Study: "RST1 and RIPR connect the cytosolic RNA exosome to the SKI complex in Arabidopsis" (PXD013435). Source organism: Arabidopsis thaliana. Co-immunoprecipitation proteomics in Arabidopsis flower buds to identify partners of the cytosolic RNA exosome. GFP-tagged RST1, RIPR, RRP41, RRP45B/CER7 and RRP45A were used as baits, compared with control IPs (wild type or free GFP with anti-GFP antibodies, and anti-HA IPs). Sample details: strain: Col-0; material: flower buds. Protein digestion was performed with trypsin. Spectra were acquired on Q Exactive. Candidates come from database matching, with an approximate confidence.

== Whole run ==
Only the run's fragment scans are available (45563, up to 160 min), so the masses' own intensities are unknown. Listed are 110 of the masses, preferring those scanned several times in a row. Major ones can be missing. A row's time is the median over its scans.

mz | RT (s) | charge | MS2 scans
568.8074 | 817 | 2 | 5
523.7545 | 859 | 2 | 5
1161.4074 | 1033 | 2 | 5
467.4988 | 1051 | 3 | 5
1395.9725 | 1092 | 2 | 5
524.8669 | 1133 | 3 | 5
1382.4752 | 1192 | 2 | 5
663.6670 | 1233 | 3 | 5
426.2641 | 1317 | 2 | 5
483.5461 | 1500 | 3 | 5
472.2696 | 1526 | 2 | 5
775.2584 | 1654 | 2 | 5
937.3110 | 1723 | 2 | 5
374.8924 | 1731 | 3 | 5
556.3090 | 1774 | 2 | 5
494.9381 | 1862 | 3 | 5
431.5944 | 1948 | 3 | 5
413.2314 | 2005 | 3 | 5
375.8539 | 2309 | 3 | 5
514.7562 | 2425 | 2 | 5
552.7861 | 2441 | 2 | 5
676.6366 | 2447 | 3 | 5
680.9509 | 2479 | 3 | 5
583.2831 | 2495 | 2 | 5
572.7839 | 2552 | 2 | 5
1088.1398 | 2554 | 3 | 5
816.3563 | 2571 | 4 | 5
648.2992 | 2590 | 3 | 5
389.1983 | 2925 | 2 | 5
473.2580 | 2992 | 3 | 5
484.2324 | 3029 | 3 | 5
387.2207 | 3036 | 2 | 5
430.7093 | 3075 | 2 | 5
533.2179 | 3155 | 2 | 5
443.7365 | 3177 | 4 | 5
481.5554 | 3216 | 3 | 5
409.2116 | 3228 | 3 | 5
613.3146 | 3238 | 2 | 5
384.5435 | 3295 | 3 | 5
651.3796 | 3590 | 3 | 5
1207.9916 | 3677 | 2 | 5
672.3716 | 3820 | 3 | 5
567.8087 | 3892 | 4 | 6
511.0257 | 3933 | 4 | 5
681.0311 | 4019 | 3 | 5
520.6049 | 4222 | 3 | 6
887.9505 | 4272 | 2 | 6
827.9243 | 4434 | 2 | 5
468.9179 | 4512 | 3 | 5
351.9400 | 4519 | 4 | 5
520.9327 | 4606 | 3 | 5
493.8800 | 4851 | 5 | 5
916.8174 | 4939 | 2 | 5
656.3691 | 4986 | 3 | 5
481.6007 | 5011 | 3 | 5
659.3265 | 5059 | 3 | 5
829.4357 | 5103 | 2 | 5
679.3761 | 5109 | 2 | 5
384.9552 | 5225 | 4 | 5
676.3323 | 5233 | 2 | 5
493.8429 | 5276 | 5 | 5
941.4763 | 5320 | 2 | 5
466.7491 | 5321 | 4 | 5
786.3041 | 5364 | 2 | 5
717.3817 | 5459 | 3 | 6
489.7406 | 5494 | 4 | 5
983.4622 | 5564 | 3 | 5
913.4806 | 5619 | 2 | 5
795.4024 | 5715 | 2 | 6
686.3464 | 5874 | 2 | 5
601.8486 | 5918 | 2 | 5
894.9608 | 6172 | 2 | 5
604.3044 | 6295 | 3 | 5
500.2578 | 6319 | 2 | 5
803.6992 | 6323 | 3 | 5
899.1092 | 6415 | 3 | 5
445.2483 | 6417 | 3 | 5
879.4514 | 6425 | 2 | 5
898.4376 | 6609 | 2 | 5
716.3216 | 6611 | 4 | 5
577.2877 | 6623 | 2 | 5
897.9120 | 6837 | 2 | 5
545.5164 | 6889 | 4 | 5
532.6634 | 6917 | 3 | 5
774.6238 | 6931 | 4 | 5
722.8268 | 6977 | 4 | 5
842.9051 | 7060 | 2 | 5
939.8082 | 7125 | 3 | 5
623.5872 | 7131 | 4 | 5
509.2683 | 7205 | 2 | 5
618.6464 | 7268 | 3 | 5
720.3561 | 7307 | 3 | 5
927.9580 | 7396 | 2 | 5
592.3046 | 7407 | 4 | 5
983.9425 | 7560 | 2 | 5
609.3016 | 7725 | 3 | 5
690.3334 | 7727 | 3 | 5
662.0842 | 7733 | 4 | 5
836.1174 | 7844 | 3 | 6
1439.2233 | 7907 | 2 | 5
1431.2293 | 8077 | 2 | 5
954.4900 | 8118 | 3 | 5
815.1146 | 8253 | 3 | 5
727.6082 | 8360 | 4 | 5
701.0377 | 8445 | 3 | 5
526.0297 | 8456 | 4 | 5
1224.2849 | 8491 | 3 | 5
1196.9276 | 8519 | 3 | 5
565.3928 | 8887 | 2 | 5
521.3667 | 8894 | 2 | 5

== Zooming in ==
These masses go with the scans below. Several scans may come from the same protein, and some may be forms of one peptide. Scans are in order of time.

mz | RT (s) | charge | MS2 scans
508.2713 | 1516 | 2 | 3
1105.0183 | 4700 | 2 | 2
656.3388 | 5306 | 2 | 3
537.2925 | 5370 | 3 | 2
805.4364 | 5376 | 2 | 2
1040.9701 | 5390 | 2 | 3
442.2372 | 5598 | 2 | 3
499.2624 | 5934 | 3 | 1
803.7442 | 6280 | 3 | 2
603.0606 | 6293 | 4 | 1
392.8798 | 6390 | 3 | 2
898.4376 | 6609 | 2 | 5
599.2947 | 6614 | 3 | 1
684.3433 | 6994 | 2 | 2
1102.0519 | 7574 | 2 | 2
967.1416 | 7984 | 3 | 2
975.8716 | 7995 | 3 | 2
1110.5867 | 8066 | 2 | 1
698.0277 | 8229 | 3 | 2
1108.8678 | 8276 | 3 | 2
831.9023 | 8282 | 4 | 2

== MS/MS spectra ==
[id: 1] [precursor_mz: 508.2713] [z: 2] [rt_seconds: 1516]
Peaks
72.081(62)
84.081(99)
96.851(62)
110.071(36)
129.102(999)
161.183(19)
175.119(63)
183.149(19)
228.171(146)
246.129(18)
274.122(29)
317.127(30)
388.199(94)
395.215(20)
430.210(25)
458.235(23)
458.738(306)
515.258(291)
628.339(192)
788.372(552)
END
Candidate sequences:
1. VKC(cam)LGGPER | 0.99
From: V-type proton ATPase catalytic subunit A (VHA-A, O23654)
Assigned peaks: 72.08 immonium V | 84.08 immonium K-NH3 | 175.12 y1 | 228.17 b2 | 246.13 int(C(cam)L-CO) | 274.12 int(C(cam)L) | 388.20 b3 | 458.24 y4 | 458.74 y8++ | 515.26 y5 | 628.34 y6 | 788.37 y7

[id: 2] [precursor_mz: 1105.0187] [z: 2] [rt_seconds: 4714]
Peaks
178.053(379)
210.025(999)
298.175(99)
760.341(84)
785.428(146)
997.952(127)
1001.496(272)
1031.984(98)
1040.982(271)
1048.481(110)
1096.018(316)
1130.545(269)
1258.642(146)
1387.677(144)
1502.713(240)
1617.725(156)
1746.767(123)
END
Candidate sequences:
1. LTTFEDDEKESEYGYVRK | 0.99
From: V-type proton ATPase catalytic subunit A (VHA-A, O23654)
Assigned peaks: 298.18 b3-H2O | 785.43 y6 | 997.95 y16++ | 1001.50 y8 | 1031.98 b17++ | 1048.48 y17++ | 1096.02 precursor-H2O++ | 1130.55 y9 | 1258.64 y10 | 1387.68 y11 | 1502.71 y12 | 1617.73 y13 | 1746.77 y14

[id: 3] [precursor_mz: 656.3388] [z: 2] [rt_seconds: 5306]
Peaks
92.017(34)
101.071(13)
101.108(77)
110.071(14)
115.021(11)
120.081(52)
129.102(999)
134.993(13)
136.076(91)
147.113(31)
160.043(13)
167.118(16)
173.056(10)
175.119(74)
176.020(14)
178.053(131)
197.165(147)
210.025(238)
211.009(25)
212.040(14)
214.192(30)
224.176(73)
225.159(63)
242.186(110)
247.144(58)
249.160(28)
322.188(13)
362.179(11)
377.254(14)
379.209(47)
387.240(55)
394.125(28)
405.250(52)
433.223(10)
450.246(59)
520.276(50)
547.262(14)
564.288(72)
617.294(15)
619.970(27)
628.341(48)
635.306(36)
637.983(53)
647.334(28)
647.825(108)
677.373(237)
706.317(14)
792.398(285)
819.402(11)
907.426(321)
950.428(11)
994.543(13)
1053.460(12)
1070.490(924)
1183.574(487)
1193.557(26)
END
Candidate sequences:
1. KLYDDLNAGFR | 0.99
From: V-type proton ATPase catalytic subunit A (VHA-A, O23654)
Assigned peaks: 101.11 a1 | 120.08 immonium F | 136.08 immonium Y | 175.12 y1 | 214.19 a2 | 224.18 b2-H2O | 225.16 b2-NH3 | 242.19 b2 | 322.19 y2 | 362.18 y3-NH3 | 377.25 a3 | 379.21 y3 | 387.24 b3-H2O | 394.13 int(YDD) | 405.25 b3 | 433.22 y4-NH3 | 450.25 y4 | 520.28 b4 | 547.26 y5-NH3 | 564.29 y5 | 617.29 b5-H2O | 635.31 b5 | 647.33 precursor-H2O++ | 647.83 precursor-NH3++ | 677.37 y6 | 792.40 y7 | 907.43 y8 | 1053.46 y9-NH3 | 1070.49 y9 | 1183.57 y10

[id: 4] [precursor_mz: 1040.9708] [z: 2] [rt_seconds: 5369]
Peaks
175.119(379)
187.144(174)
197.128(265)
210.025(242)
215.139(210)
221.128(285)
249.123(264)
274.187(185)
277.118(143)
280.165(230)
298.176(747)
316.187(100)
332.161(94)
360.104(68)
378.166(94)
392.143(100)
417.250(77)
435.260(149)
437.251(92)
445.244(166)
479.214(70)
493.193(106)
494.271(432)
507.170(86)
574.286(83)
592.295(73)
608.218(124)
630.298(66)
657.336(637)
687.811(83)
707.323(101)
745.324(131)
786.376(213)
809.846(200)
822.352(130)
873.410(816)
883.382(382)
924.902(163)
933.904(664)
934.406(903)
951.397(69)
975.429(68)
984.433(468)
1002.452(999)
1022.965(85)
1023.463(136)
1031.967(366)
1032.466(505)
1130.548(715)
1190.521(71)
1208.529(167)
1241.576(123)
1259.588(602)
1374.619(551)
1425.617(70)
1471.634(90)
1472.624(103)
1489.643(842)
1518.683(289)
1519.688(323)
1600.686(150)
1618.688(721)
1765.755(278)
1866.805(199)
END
Relative to scan 2, the neutral mass is about 128.10 Da lighter. Moved by the same mass: that scan's y6 to 657.34 (y5 here), y8 to 873.41 (y7 here), y9 to 1002.45 (y8 here), y10 to 1130.55 (y9 here), y11 to 1259.59 (y10 here).
Candidate sequences:
1. LTTFEDDEKESEYGYVR | 0.99
From: V-type proton ATPase catalytic subunit A (VHA-A, O23654)
Assigned peaks: 175.12 y1 | 187.14 a2 | 197.13 b2-H2O | 215.14 b2 | 221.13 int(TF-CO) | 249.12 int(TF) | 274.19 y2 | 277.12 int(FE) | 298.18 b3-H2O | 316.19 b3 | 360.10 int(EDD) | 378.17 int(TFE) | 392.14 int(FED) | 437.25 y3 | 445.24 b4-H2O | 479.21 int(TTFE) | 493.19 int(TFED) | 494.27 y4 | 507.17 int(FEDD) | 574.29 b5-H2O | 592.30 b5 | 630.30 y10++ | 657.34 y5 | 687.81 y11++ | 707.32 b6 | 745.32 y12++ | 786.38 y6 | 809.85 y13++ | 822.35 b7 | 873.41 y7 | 883.38 y14++ | 924.90 y15-H2O++ | 933.90 y15++ | 934.41 y15++ isotope | 951.40 b8 | 975.43 y16-H2O++ | 984.43 y16++ | 1002.45 y8 | 1031.97 precursor-H2O++ | 1032.47 precursor-NH3++ | 1130.55 y9 | 1190.52 b10-H2O | 1208.53 b10 | 1241.58 y10-H2O | 1259.59 y10 | 1374.62 y11 | 1471.63 y12-H2O | 1472.62 y12-NH3 | 1489.64 y12 | 1600.69 y13-H2O | 1618.69 y13 | 1765.76 y14 | 1866.81 y15

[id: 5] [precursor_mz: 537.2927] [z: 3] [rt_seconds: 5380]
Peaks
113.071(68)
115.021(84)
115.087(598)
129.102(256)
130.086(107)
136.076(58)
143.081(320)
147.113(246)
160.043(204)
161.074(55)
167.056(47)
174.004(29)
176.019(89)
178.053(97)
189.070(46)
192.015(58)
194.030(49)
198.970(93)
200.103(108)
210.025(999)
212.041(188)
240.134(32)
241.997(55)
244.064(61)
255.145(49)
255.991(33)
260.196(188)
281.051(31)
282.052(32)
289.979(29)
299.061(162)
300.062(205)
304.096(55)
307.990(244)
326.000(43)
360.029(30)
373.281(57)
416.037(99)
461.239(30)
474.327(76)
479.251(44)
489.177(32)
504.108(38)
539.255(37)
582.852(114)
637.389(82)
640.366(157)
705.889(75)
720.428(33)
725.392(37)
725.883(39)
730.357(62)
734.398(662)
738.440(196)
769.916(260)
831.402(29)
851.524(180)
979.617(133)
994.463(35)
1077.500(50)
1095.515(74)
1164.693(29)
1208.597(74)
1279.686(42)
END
Candidate sequences:
1. AAGMDGQKITYTLIK | 0.99
From: V-type proton ATPase catalytic subunit A (VHA-A, O23654)
Assigned peaks: 115.09 a2 | 129.10 y1-H2O | 130.09 y1-NH3 | 136.08 immonium Y | 143.08 b2 | 147.11 y1 | 161.07 int(GM-CO) | 189.07 int(GM) | 200.10 b3 | 260.20 y2 | 304.10 int(GMD) | 373.28 y3 | 474.33 y4 | 479.25 int(ITYT) | 582.85 y10++ | 637.39 y5 | 640.37 y11++ | 705.89 y12++ | 720.43 y6-H2O | 725.39 y13-H2O++ | 725.88 y13-NH3++ | 734.40 y13++ | 738.44 y6 | 769.92 y14++ | 851.52 y7 | 979.62 y8 | 1164.69 y10

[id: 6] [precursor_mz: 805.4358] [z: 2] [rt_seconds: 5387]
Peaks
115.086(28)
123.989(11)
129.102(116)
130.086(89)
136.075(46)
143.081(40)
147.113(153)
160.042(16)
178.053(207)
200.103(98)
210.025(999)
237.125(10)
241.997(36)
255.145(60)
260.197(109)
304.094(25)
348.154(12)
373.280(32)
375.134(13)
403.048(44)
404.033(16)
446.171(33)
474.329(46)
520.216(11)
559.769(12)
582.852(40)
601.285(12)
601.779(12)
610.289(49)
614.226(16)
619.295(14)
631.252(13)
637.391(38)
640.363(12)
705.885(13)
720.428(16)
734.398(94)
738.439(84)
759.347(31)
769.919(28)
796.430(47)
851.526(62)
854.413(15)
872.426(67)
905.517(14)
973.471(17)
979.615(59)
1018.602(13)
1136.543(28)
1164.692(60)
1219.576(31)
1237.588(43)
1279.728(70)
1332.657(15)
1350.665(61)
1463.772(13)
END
Same neutral mass as scan 5, at another charge and at about the same time. Recurring here: that scan's y7, y8, y10, y10++, y11++, y12++, y13++ and y14++.
Candidate sequences:
1. AAGMDGQKITYTLIK | 0.99
From: V-type proton ATPase catalytic subunit A (VHA-A, O23654)
Assigned peaks: 115.09 a2 | 129.10 y1-H2O | 130.09 y1-NH3 | 136.08 immonium Y | 143.08 b2 | 147.11 y1 | 200.10 b3 | 260.20 y2 | 304.09 int(GMD) | 373.28 y3 | 375.13 int(AGMD) | 446.17 b5 | 474.33 y4 | 559.77 b11-H2O++ | 582.85 y10++ | 610.29 b12-H2O++ | 614.23 b7-NH3 | 619.30 b12++ | 631.25 b7 | 637.39 y5 | 640.36 y11++ | 705.89 y12++ | 720.43 y6-H2O | 734.40 y13++ | 738.44 y6 | 759.35 b8 | 769.92 y14++ | 796.43 precursor-H2O++ | 851.53 y7 | 854.41 b9-H2O | 872.43 b9 | 973.47 b10 | 979.62 y8 | 1136.54 b11 | 1164.69 y10 | 1219.58 b12-H2O | 1237.59 b12 | 1279.73 y11 | 1332.66 b13-H2O | 1350.67 b13 | 1463.77 b14

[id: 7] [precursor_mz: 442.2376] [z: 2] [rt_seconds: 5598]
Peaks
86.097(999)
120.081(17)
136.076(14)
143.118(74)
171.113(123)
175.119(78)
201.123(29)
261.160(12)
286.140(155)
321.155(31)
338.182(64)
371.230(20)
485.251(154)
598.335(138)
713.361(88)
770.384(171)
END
Candidate sequences:
1. LGDLFYR | 0.99
From: V-type proton ATPase catalytic subunit A (VHA-A, O23654)
Assigned peaks: 86.10 immonium L/I | 120.08 immonium F | 136.08 immonium Y | 143.12 a2 | 171.11 b2 | 175.12 y1 | 261.16 int(LF) | 286.14 b3 | 321.16 y2-NH3 | 338.18 y2 | 485.25 y3 | 598.34 y4 | 713.36 y5 | 770.38 y6

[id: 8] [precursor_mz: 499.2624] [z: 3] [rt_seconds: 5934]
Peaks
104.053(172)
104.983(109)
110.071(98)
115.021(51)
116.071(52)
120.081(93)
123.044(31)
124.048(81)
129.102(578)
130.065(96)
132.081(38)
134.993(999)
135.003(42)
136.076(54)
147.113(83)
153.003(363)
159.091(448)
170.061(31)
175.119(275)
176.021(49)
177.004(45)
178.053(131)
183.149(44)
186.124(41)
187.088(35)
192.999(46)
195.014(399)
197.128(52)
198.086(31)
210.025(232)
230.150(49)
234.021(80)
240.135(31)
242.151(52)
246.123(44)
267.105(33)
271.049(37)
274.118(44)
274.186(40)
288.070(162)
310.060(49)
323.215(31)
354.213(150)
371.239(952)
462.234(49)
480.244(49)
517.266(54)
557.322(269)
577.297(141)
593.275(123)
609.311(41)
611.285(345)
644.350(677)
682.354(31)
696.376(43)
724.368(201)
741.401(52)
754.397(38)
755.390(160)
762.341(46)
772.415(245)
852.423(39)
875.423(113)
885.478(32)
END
Candidate sequences:
1. KSYTMLQSWPVR | 0.99
From: V-type proton ATPase catalytic subunit A (VHA-A, O23654)
Assigned peaks: 104.05 immonium M | 136.08 immonium Y | 159.09 immonium W | 175.12 y1 | 186.12 y3++ | 197.13 int(PV) | 242.15 int(LQ) | 246.12 int(SW-CO) | 274.12 int(SW) | 274.19 y2 | 354.21 y3-NH3 | 371.24 y3 | 462.23 b4-H2O | 480.24 b4 | 557.32 y4 | 593.28 b5-H2O | 611.29 b5 | 644.35 y5 | 696.38 a6 | 724.37 b6 | 754.40 y6-H2O | 772.42 y6 | 852.42 b7

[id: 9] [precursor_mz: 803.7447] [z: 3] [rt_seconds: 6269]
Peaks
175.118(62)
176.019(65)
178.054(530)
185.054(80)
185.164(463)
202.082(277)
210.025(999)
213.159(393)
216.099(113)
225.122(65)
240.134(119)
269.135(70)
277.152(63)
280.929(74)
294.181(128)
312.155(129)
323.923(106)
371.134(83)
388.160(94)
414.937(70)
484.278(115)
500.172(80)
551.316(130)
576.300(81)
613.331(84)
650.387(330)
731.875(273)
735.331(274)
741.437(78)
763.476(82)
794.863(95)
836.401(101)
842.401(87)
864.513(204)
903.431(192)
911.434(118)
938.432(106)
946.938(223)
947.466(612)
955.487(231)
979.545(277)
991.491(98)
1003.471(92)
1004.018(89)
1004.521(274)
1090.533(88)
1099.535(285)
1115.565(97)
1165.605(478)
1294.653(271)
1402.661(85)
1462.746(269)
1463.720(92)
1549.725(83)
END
Candidate sequences:
1. LVSQKFEDPAEGEDTLVEKFK | 0.99
From: V-type proton ATPase catalytic subunit A (VHA-A, O23654)
Assigned peaks: 185.16 a2 | 213.16 b2 | 216.10 int(SQ) | 277.15 y2-NH3 | 294.18 y2 | 551.32 y4 | 650.39 y5 | 731.88 y13++ | 763.48 y6 | 864.51 y7 | 979.55 y8 | 991.49 y17++ | 1090.53 y19-NH3++ | 1115.57 b10 | 1165.61 y10 | 1294.65 y11 | 1462.75 y13

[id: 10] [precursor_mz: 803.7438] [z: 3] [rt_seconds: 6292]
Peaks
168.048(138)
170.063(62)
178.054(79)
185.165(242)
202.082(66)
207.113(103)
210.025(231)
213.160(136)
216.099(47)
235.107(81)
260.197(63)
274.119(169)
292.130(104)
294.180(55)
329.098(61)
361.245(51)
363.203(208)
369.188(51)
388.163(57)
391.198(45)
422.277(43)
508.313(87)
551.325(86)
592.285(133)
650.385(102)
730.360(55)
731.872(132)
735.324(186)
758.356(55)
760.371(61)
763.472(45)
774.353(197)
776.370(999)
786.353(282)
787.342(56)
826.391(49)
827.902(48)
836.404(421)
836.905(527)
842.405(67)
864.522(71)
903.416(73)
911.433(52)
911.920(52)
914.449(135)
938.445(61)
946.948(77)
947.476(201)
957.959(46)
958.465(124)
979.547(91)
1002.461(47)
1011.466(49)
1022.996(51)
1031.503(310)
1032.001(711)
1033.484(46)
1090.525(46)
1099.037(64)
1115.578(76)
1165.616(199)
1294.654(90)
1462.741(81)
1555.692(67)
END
The same precursor as scan 9 and at about the same time. Shared peaks include scan 9's y5, y6, y7, y8, y10, y11, y13 and y13++.
Candidate sequences:
1. LVSQKFEDPAEGEDTLVEKFK | 0.99
From: V-type proton ATPase catalytic subunit A (VHA-A, O23654)
Assigned peaks: 185.17 a2 | 213.16 b2 | 294.18 y2 | 422.28 y3 | 551.33 y4 | 650.39 y5 | 731.87 y13++ | 763.47 y6 | 864.52 y7 | 947.48 b8 | 979.55 y8 | 1090.53 y19-NH3++ | 1099.04 y19++ | 1115.58 b10 | 1165.62 y10 | 1294.65 y11 | 1462.74 y13

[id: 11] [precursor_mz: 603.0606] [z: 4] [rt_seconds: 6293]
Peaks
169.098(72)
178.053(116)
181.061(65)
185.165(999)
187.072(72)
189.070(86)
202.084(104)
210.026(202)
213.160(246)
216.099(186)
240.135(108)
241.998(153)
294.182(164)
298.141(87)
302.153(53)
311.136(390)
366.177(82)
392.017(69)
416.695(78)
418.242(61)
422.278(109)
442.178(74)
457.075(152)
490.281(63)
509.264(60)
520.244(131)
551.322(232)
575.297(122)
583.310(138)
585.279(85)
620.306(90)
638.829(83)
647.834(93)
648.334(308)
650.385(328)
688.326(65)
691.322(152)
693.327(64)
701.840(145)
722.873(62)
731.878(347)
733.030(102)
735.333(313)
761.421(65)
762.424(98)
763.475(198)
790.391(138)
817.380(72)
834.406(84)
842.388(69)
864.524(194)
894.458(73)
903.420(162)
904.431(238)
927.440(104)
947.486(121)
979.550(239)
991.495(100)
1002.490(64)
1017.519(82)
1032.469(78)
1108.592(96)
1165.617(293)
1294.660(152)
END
Same neutral mass as scan 9, at another charge and at about the same time. Shared peaks include that scan's y5, y6, y7, y8, y10, y11, y13++ and y17++.
Candidate sequences:
1. LVSQKFEDPAEGEDTLVEKFK | 0.99
From: V-type proton ATPase catalytic subunit A (VHA-A, O23654)
Assigned peaks: 169.10 int(PA) | 185.17 a2 | 187.07 int(EG) | 213.16 b2 | 216.10 int(SQ) | 294.18 y2 | 298.14 int(PAE) | 422.28 y3 | 490.28 y8++ | 520.24 int(KFED) | 551.32 y4 | 583.31 y10++ | 638.83 y11-H2O++ | 647.83 y11++ | 650.39 y5 | 722.87 y13-H2O++ | 731.88 y13++ | 733.03 y19+++ | 763.48 y6 | 864.52 y7 | 927.44 y16++ | 947.49 b8 | 979.55 y8 | 991.50 y17++ | 1108.59 y9 | 1165.62 y10 | 1294.66 y11

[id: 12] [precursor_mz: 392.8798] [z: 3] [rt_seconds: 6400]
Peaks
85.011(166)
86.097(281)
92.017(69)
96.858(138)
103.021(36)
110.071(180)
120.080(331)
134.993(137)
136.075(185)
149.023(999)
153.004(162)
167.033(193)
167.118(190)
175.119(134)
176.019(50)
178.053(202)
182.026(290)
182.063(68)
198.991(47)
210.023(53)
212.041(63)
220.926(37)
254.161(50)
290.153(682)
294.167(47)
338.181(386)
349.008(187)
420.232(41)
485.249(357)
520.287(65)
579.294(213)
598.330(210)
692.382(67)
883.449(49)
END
Against scan 7, this peptide measures about 293.16 Da heavier. Recurring here: that scan's y1, y2, y3 and y4. Shifted by that mass: that scan's b3 to 579.29 (b5 here).
Candidate sequences:
1. HRLGDLFYR | 0.99
From: V-type proton ATPase catalytic subunit A (VHA-A, O23654)
Assigned peaks: 86.10 immonium L/I | 110.07 immonium H | 120.08 immonium F | 136.08 immonium Y | 175.12 y1 | 290.15 b5++ | 294.17 b2 | 338.18 y2 | 420.23 b7++ | 485.25 y3 | 520.29 y8++ | 579.29 b5 | 598.33 y4 | 692.38 b6

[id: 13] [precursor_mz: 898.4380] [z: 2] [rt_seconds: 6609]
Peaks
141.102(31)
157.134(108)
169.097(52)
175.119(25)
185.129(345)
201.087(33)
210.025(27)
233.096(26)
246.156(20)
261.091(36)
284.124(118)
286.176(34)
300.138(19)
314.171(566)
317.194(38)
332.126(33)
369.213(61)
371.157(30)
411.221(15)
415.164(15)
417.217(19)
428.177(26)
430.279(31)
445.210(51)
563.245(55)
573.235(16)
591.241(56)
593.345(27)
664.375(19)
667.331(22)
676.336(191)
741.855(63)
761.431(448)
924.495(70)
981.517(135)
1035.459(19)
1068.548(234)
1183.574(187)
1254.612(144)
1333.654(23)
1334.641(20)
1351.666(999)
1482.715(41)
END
Candidate sequences:
1. LAEMPADSGYPAYLAAR | 0.99
From: V-type proton ATPase catalytic subunit A (VHA-A, O23654)
Assigned peaks: 141.10 int(PA-CO) | 157.13 a2 | 169.10 int(PA) | 175.12 y1 | 185.13 b2 | 201.09 int(AE) | 233.10 int(EM-CO) | 246.16 y2 | 261.09 int(EM) | 284.12 int(PAD) | 286.18 a3 | 300.14 int(MPA) | 314.17 b3 | 317.19 y3 | 332.13 int(AEM) | 371.16 int(PADS) | 415.16 int(MPAD) | 417.22 a4 | 428.18 int(PADSG) | 430.28 y4 | 445.21 b4 | 591.24 int(PADSGY) | 593.35 y5 | 664.38 y6 | 667.33 y13-H2O++ | 676.34 y13++ | 741.86 y14++ | 761.43 y7 | 924.50 y8 | 981.52 y9 | 1068.55 y10 | 1183.57 y11 | 1254.61 y12 | 1333.65 y13-H2O | 1334.64 y13-NH3 | 1351.67 y13 | 1482.72 y14

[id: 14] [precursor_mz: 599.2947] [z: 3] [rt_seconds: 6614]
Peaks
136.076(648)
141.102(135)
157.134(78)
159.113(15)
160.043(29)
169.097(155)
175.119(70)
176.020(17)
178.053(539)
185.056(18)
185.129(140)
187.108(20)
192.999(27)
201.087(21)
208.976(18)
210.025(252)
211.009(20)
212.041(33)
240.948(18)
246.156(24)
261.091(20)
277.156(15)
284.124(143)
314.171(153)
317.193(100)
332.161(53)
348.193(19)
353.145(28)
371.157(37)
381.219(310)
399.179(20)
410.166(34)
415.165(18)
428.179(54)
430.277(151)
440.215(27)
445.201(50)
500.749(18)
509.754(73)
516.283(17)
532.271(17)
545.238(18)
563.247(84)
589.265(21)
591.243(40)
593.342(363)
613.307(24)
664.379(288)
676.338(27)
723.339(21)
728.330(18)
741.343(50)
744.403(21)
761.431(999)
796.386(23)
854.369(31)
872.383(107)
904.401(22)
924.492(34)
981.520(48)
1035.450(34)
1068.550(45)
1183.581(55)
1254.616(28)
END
Same neutral mass as scan 13, in a different charge state and at about the same time. Recurring here: scan 13's y6, y7, y8, y9, y10, y11, y12 and y13++.
Candidate sequences:
1. LAEMPADSGYPAYLAAR | 0.99
From: V-type proton ATPase catalytic subunit A (VHA-A, O23654)
Assigned peaks: 136.08 immonium Y | 141.10 int(PA-CO) | 157.13 a2 | 169.10 int(PA) | 175.12 y1 | 185.13 b2 | 201.09 int(AE) | 246.16 y2 | 261.09 int(EM) | 277.16 int(YL) | 284.12 int(PAD) | 314.17 b3 | 317.19 y3 | 332.16 int(YPA) | 348.19 int(AYL) | 371.16 int(PADS) | 381.22 y7++ | 415.17 int(MPAD) | 428.18 int(PADSG) | 430.28 y4 | 516.28 int(PAYLA) | 591.24 int(PADSGY) | 593.34 y5 | 613.31 b6 | 664.38 y6 | 676.34 y13++ | 728.33 b7 | 744.40 y7-NH3 | 761.43 y7 | 854.37 b9-H2O | 872.38 b9 | 924.49 y8 | 981.52 y9 | 1035.45 b10 | 1068.55 y10 | 1183.58 y11 | 1254.62 y12

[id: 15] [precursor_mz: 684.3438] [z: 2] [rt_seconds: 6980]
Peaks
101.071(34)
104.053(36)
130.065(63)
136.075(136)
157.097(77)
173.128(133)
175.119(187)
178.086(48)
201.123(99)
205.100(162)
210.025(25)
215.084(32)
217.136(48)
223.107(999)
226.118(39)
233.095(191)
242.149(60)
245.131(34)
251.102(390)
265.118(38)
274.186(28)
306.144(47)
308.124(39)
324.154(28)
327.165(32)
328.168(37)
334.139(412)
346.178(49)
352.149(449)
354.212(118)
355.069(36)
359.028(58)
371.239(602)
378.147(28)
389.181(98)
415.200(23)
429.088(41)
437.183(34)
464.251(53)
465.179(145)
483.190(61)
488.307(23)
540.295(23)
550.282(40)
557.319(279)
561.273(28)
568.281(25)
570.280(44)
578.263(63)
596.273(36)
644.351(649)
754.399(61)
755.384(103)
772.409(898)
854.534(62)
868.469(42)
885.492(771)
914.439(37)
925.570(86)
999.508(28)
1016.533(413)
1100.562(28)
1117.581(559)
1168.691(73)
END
Compared with scan 8, the neutral mass is about 128.09 Da lighter. The peaks in common include that scan's y1, y2, y3, y4, y5 and y6. Moved by the same mass: scan 8's b4 to 352.15 (b3 here), b5 to 483.19 (b4 here), b6 to 596.27 (b5 here).
Candidate sequences:
1. SYTMLQSWPVR | 0.99
From: V-type proton ATPase catalytic subunit A (VHA-A, O23654)
Assigned peaks: 101.07 immonium Q | 104.05 immonium M | 136.08 immonium Y | 175.12 y1 | 217.14 int(ML-CO) | 223.11 a2 | 233.10 b2-H2O | 242.15 int(LQ) | 245.13 int(ML) | 251.10 b2 | 265.12 int(YT) | 274.19 y2 | 324.15 a3 | 328.17 int(TML-H2O) | 334.14 b3-H2O | 346.18 int(TML) | 352.15 b3 | 354.21 y3-NH3 | 371.24 y3 | 465.18 b4-H2O | 483.19 b4 | 540.30 y4-NH3 | 557.32 y4 | 568.28 a5 | 578.26 b5-H2O | 596.27 b5 | 644.35 y5 | 754.40 y6-H2O | 755.38 y6-NH3 | 772.41 y6 | 868.47 y7-NH3 | 885.49 y7 | 999.51 y8-NH3 | 1016.53 y8 | 1100.56 y9-NH3 | 1117.58 y9
Probably mixed in: TVSGVAGPLVILDK/2 at m/z 684.91, with 201.12 b2 | 488.31 y4 | 854.53 y8 | 925.57 y9 | 1168.69 y12

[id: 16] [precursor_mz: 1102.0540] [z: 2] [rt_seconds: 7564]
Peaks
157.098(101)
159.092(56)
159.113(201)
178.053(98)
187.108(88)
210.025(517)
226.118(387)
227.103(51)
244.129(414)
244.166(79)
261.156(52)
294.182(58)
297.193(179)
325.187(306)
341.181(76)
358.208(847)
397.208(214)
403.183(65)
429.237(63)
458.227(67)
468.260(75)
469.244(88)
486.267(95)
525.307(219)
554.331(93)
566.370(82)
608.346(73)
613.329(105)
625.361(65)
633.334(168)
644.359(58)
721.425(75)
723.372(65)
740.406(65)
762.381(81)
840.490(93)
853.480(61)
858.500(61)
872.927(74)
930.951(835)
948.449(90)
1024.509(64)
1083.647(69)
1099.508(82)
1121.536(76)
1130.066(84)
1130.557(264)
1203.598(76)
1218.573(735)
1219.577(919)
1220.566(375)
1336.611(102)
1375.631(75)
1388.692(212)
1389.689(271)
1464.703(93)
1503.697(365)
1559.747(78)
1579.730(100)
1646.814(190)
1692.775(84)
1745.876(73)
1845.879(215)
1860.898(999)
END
Candidate sequences:
1. GVSVPALDKDC(cam)LWEFQPNK | 0.90
From: V-type proton ATPase catalytic subunit A (VHA-A, O23654)
Assigned peaks: 157.10 b2 | 159.09 immonium W | 159.11 int(VS-CO) | 187.11 int(VS) | 226.12 b3-H2O | 244.13 b3 | 261.16 y2 | 325.19 b4-H2O | 341.18 y3-NH3 | 358.21 y3 | 397.21 int(PALD) | 469.24 y4-NH3 | 486.27 y4 | 525.31 int(PALDK) | 633.33 y5 | 762.38 y6 | 930.95 y15++ | 948.45 y7 | 1336.61 y10 | 1464.70 y11 | 1579.73 y12 | 1845.88 b16 | 1860.90 y15

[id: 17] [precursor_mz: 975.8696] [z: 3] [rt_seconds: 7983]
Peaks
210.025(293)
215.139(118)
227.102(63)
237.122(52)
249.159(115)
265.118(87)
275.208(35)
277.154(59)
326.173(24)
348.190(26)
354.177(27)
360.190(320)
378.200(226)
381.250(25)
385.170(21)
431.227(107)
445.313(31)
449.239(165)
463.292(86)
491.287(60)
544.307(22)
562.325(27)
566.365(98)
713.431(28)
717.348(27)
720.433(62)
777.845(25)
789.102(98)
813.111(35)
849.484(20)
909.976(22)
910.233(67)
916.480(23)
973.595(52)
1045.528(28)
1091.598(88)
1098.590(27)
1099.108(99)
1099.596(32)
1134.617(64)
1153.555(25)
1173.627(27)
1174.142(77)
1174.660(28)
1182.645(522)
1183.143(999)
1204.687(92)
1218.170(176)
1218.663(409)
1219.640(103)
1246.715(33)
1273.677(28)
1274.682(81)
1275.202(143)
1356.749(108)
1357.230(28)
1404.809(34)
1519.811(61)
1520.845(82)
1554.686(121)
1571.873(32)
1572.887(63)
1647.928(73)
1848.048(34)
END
Candidate sequences:
1. ITYIAPAGQYSLKDTVIELEFQGIKK | 0.99
From: V-type proton ATPase catalytic subunit A (VHA-A, O23654)
Assigned peaks: 215.14 b2 | 275.21 y2 | 348.19 int(YIA) | 354.18 int(PAGQ) | 360.19 b3-H2O | 378.20 b3 | 445.31 y4 | 449.24 int(TYIA) | 463.29 a4 | 491.29 b4 | 544.31 b5-H2O | 562.33 b5 | 720.43 y6 | 849.48 y7 | 1091.60 y9 | 1098.59 y19++ | 1173.63 y21-H2O++ | 1174.14 y21-NH3++ | 1182.65 y21++ | 1183.14 y21++ isotope | 1204.69 y10 | 1218.17 y22++ | 1218.66 y22++ isotope | 1274.68 y23++ | 1404.81 y12 | 1519.81 y13 | 1647.93 y14 | 1848.05 y16

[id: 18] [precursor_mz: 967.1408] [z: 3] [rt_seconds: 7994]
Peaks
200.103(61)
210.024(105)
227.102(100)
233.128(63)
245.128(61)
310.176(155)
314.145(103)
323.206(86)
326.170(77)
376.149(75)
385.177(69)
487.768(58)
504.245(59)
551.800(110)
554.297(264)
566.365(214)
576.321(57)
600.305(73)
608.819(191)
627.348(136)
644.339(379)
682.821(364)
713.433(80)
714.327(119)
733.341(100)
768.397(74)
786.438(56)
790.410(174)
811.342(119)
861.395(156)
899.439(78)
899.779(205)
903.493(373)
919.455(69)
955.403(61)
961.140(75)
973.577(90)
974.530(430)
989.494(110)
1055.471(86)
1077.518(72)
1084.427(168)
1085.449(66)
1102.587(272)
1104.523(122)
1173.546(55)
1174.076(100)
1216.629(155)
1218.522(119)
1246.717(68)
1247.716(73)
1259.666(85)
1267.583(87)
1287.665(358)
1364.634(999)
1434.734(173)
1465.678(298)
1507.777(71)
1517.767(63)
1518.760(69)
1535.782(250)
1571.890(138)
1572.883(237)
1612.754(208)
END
Candidate sequences:
1. LLREDYLAQNAFTPYDKFC(cam)PFYK | 0.99
From: V-type proton ATPase catalytic subunit A (VHA-A, O23654)
Assigned peaks: 200.10 int(AQ) | 245.13 int(PF) | 310.18 y2 | 314.15 int(AQN) | 376.15 int(PYD) | 487.77 b8++ | 504.25 int(PYDK) | 551.80 b9++ | 554.30 y4 | 600.31 b10-NH3++ | 608.82 b10++ | 627.35 b5 | 644.34 b11++ | 682.82 y10++ | 714.33 y5 | 733.34 y11++ | 768.40 b13++ | 790.41 b6 | 811.34 int(PYDKFC(cam)) | 861.40 y6 | 903.49 b7 | 961.14 precursor-H2O+++ | 974.53 b8 | 989.49 y7 | 1102.59 b9 | 1104.52 y8 | 1216.63 b10 | 1259.67 a11 | 1267.58 y9 | 1287.67 b11 | 1364.63 y10 | 1434.73 b12 | 1465.68 y11 | 1517.77 b13-H2O | 1518.76 b13-NH3 | 1535.78 b13 | 1612.75 y12

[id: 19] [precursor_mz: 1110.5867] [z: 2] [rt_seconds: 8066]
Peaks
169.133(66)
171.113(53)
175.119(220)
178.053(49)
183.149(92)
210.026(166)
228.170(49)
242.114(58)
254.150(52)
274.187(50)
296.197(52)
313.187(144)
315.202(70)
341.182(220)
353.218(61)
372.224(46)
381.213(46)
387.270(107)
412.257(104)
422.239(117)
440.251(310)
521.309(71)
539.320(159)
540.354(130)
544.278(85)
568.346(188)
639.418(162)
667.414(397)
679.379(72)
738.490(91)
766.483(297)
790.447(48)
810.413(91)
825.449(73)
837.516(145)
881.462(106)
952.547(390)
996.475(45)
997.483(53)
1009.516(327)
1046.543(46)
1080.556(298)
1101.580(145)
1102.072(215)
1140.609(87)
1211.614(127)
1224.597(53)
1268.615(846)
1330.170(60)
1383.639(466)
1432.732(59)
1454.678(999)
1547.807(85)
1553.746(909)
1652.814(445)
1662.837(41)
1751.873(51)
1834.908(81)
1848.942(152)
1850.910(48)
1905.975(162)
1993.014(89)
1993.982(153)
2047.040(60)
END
Candidate sequences:
1. KVSGPVVVADGMAGAAMYELVR | 0.90
From: V-type proton ATPase catalytic subunit A (VHA-A, O23654)
Assigned peaks: 171.11 int(VA) | 175.12 y1 | 228.17 b2 | 242.11 int(SGP) | 254.15 int(GPV) | 274.19 y2 | 296.20 int(PVV) | 315.20 b3 | 341.18 int(VSGP) | 353.22 int(GPVV) | 372.22 b4 | 387.27 y3 | 540.35 a6 | 568.35 b6 | 639.42 a7 | 667.41 b7 | 679.38 y5 | 738.49 a8 | 766.48 b8 | 810.41 y6 | 837.52 b9 | 881.46 y7 | 952.55 b10 | 1009.52 y9 | 1046.54 y21++ | 1080.56 y10 | 1101.58 precursor-H2O++ | 1102.07 precursor-NH3++ | 1140.61 b12 | 1268.62 y12 | 1383.64 y13 | 1454.68 y14 | 1553.75 y15 | 1652.81 y16 | 1751.87 y17 | 1848.94 y18 | 1905.98 y19

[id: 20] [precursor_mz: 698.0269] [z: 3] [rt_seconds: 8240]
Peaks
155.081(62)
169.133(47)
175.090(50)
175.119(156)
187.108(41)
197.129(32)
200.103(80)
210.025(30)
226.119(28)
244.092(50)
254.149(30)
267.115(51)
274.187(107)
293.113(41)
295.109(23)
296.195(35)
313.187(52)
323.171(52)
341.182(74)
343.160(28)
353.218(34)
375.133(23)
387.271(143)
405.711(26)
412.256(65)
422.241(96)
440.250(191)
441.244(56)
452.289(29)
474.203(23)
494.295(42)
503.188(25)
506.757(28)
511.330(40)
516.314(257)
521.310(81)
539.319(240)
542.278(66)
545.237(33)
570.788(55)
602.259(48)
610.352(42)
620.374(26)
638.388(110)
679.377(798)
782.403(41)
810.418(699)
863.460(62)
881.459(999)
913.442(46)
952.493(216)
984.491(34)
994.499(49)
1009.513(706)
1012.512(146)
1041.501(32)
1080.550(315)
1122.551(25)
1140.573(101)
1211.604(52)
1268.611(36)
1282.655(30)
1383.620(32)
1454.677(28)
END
Against scan 19, the neutral mass is about 128.10 Da lighter. Recurring here: that scan's y2, y3, y5, y6, y9, y10, y12 and y14. Shifted by that mass: scan 19's b3 to 187.11 (b2 here), b6 to 440.25 (b5 here), b7 to 539.32 (b6 here), b8 to 638.39 (b7 here), b12 to 1012.51 (b11 here).
Candidate sequences:
1. VSGPVVVADGMAGAAMYELVR | 0.99
From: V-type proton ATPase catalytic subunit A (VHA-A, O23654)
Assigned peaks: 155.08 int(GP) | 169.13 int(PV-CO) | 175.12 y1 | 187.11 b2 | 197.13 int(PV) | 200.10 int(AGA) | 226.12 b3-H2O | 244.09 int(ADG) | 254.15 int(GPV) | 267.12 int(MY-CO) | 274.19 y2 | 293.11 int(YE) | 295.11 int(MY) | 296.20 int(PVV) | 313.19 a4 | 323.17 b4-H2O | 341.18 b4 | 343.16 int(VADG) | 353.22 int(GPVV) | 375.13 int(ADGM) | 387.27 y3 | 405.71 y6++ | 412.26 a5 | 422.24 b5-H2O | 440.25 b5 | 516.31 y4 | 521.31 b6-H2O | 539.32 b6 | 620.37 b7-H2O | 638.39 b7 | 679.38 y5 | 810.42 y6 | 863.46 b10-H2O | 952.49 y8 | 994.50 b11-H2O | 1009.51 y9 | 1012.51 b11 | 1080.55 y10 | 1122.55 b13-H2O | 1140.57 b13 | 1211.60 b14 | 1268.61 y12 | 1282.66 b15 | 1454.68 y14

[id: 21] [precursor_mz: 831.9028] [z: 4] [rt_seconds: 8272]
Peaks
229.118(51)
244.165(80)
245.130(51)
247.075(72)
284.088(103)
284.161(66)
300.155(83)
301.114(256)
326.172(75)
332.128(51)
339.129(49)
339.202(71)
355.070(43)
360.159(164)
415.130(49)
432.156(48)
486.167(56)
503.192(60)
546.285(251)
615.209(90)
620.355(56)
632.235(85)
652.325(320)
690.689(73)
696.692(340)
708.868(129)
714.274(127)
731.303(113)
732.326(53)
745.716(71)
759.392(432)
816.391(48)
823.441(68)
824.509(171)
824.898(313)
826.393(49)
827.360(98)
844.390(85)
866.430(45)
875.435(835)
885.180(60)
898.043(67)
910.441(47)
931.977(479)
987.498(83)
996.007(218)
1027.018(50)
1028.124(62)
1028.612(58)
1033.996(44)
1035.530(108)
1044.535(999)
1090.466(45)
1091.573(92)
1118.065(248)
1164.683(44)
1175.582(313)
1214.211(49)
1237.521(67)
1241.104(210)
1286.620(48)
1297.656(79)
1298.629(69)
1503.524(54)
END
Candidate sequences:
1. GNEMAEVLMDFPQLTMTLPDGREESVMKR | 0.99
From: V-type proton ATPase catalytic subunit A (VHA-A, O23654)
Assigned peaks: 229.12 int(EV) | 245.13 int(LM) | 247.08 int(MD) | 284.09 b3-NH3 | 300.16 int(AEV) | 301.11 b3 | 326.17 int(LPD) | 332.13 int(EMA) | 339.20 int(PQL) | 360.16 int(LMD) | 415.13 b4-NH3 | 432.16 b4 | 486.17 b5-NH3 | 503.19 b5 | 546.29 y9++ | 615.21 b6-NH3 | 620.36 y5 | 632.24 b6 | 652.33 y11++ | 696.69 y18+++ | 708.87 y12++ | 714.27 b7-NH3 | 731.30 b7 | 745.72 y19+++ | 759.39 y13++ | 816.39 y14-NH3++ | 827.36 b8-NH3 | 844.39 b8 | 866.43 y15-H2O++ | 875.44 y15++ | 931.98 y16++ | 987.50 y17-NH3++ | 996.01 y17++ | 1035.53 y18-H2O++ | 1044.54 y18++ | 1090.47 b10 | 1091.57 y9 | 1118.07 y19++ | 1175.58 y20++ | 1237.52 b11 | 1241.10 y21++ | 1286.62 y11-NH3 | 1297.66 y22++

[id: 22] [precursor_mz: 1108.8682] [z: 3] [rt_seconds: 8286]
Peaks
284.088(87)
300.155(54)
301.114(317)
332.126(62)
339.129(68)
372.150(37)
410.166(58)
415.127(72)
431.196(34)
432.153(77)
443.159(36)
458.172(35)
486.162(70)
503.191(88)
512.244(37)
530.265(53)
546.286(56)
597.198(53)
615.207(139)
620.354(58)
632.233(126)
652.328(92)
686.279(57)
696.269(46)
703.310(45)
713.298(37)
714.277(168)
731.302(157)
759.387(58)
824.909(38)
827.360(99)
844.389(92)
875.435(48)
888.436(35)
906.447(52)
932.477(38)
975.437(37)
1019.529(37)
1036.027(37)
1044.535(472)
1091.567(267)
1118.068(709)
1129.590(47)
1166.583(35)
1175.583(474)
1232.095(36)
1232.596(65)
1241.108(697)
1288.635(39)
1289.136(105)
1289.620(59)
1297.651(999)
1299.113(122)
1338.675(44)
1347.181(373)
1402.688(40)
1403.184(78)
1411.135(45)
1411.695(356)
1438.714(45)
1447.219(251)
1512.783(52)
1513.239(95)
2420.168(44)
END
The same neutral mass as scan 21, in a different charge state and at about the same time. Recurring here: scan 21's y11++, y13++, y15++, y18++, y19++, y20++, y21++ and y22++.
Candidate sequences:
1. GNEMAEVLMDFPQLTMTLPDGREESVMKR | 0.99
From: V-type proton ATPase catalytic subunit A (VHA-A, O23654)
Assigned peaks: 284.09 b3-NH3 | 300.16 int(AEV) | 301.11 b3 | 332.13 int(EMA) | 415.13 b4-NH3 | 431.20 int(MAEV) | 432.15 b4 | 486.16 b5-NH3 | 503.19 b5 | 546.29 y9++ | 615.21 b6-NH3 | 620.35 y5 | 632.23 b6 | 652.33 y11++ | 703.31 a7 | 713.30 b7-H2O | 714.28 b7-NH3 | 731.30 b7 | 759.39 y13++ | 824.91 y14++ | 827.36 b8-NH3 | 844.39 b8 | 875.44 y15++ | 975.44 b9 | 1036.03 y18-NH3++ | 1044.54 y18++ | 1091.57 y9 | 1118.07 y19++ | 1166.58 y20-H2O++ | 1175.58 y20++ | 1232.10 y21-H2O++ | 1232.60 y21-NH3++ | 1241.11 y21++ | 1288.64 y22-H2O++ | 1289.14 y22-NH3++ | 1297.65 y22++ | 1338.68 y23-NH3++ | 1347.18 y23++ | 1402.69 y24-H2O++ | 1403.18 y24-NH3++ | 1411.70 y24++ | 1438.71 y25-NH3++ | 1447.22 y25++

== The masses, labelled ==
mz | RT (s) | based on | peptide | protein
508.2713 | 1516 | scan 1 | VKC(cam)LGGPER | VHA-A
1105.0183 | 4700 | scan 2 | LTTFEDDEKESEYGYVRK | VHA-A
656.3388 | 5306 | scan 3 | KLYDDLNAGFR | VHA-A
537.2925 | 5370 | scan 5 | AAGMDGQKITYTLIK | VHA-A
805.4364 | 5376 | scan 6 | AAGMDGQKITYTLIK | VHA-A
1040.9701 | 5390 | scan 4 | LTTFEDDEKESEYGYVR | VHA-A
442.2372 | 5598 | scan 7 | LGDLFYR | VHA-A
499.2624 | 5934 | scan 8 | KSYTMLQSWPVR | VHA-A
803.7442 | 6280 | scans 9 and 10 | LVSQKFEDPAEGEDTLVEKFK | VHA-A
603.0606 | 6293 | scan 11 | LVSQKFEDPAEGEDTLVEKFK | VHA-A
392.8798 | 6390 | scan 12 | HRLGDLFYR | VHA-A
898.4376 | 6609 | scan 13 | LAEMPADSGYPAYLAAR | VHA-A
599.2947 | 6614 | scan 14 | LAEMPADSGYPAYLAAR | VHA-A
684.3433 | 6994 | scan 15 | SYTMLQSWPVR | VHA-A
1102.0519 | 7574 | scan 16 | GVSVPALDKDC(cam)LWEFQPNK | VHA-A
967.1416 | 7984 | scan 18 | LLREDYLAQNAFTPYDKFC(cam)PFYK | VHA-A
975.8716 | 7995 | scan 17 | ITYIAPAGQYSLKDTVIELEFQGIKK | VHA-A
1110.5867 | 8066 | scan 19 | KVSGPVVVADGMAGAAMYELVR | VHA-A
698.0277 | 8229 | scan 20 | VSGPVVVADGMAGAAMYELVR | VHA-A
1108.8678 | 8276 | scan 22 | GNEMAEVLMDFPQLTMTLPDGREESVMKR | VHA-A
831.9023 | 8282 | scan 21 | GNEMAEVLMDFPQLTMTLPDGREESVMKR | VHA-A

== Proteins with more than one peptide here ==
- Scans 1, 2, 3, 4, 5, 6, 7, 8, 9, 10, 11, 12, 13, 14, 15, 16, 17, 18, 19, 20, 21 and 22: 17 peptides of V-type proton ATPase catalytic subunit A (VHA-A, O23654). These scans cover residues 9-47, 124-142, 178-214, 283-311, 368-384, 395-403, 517-539 and 561-616 of its 623 residues.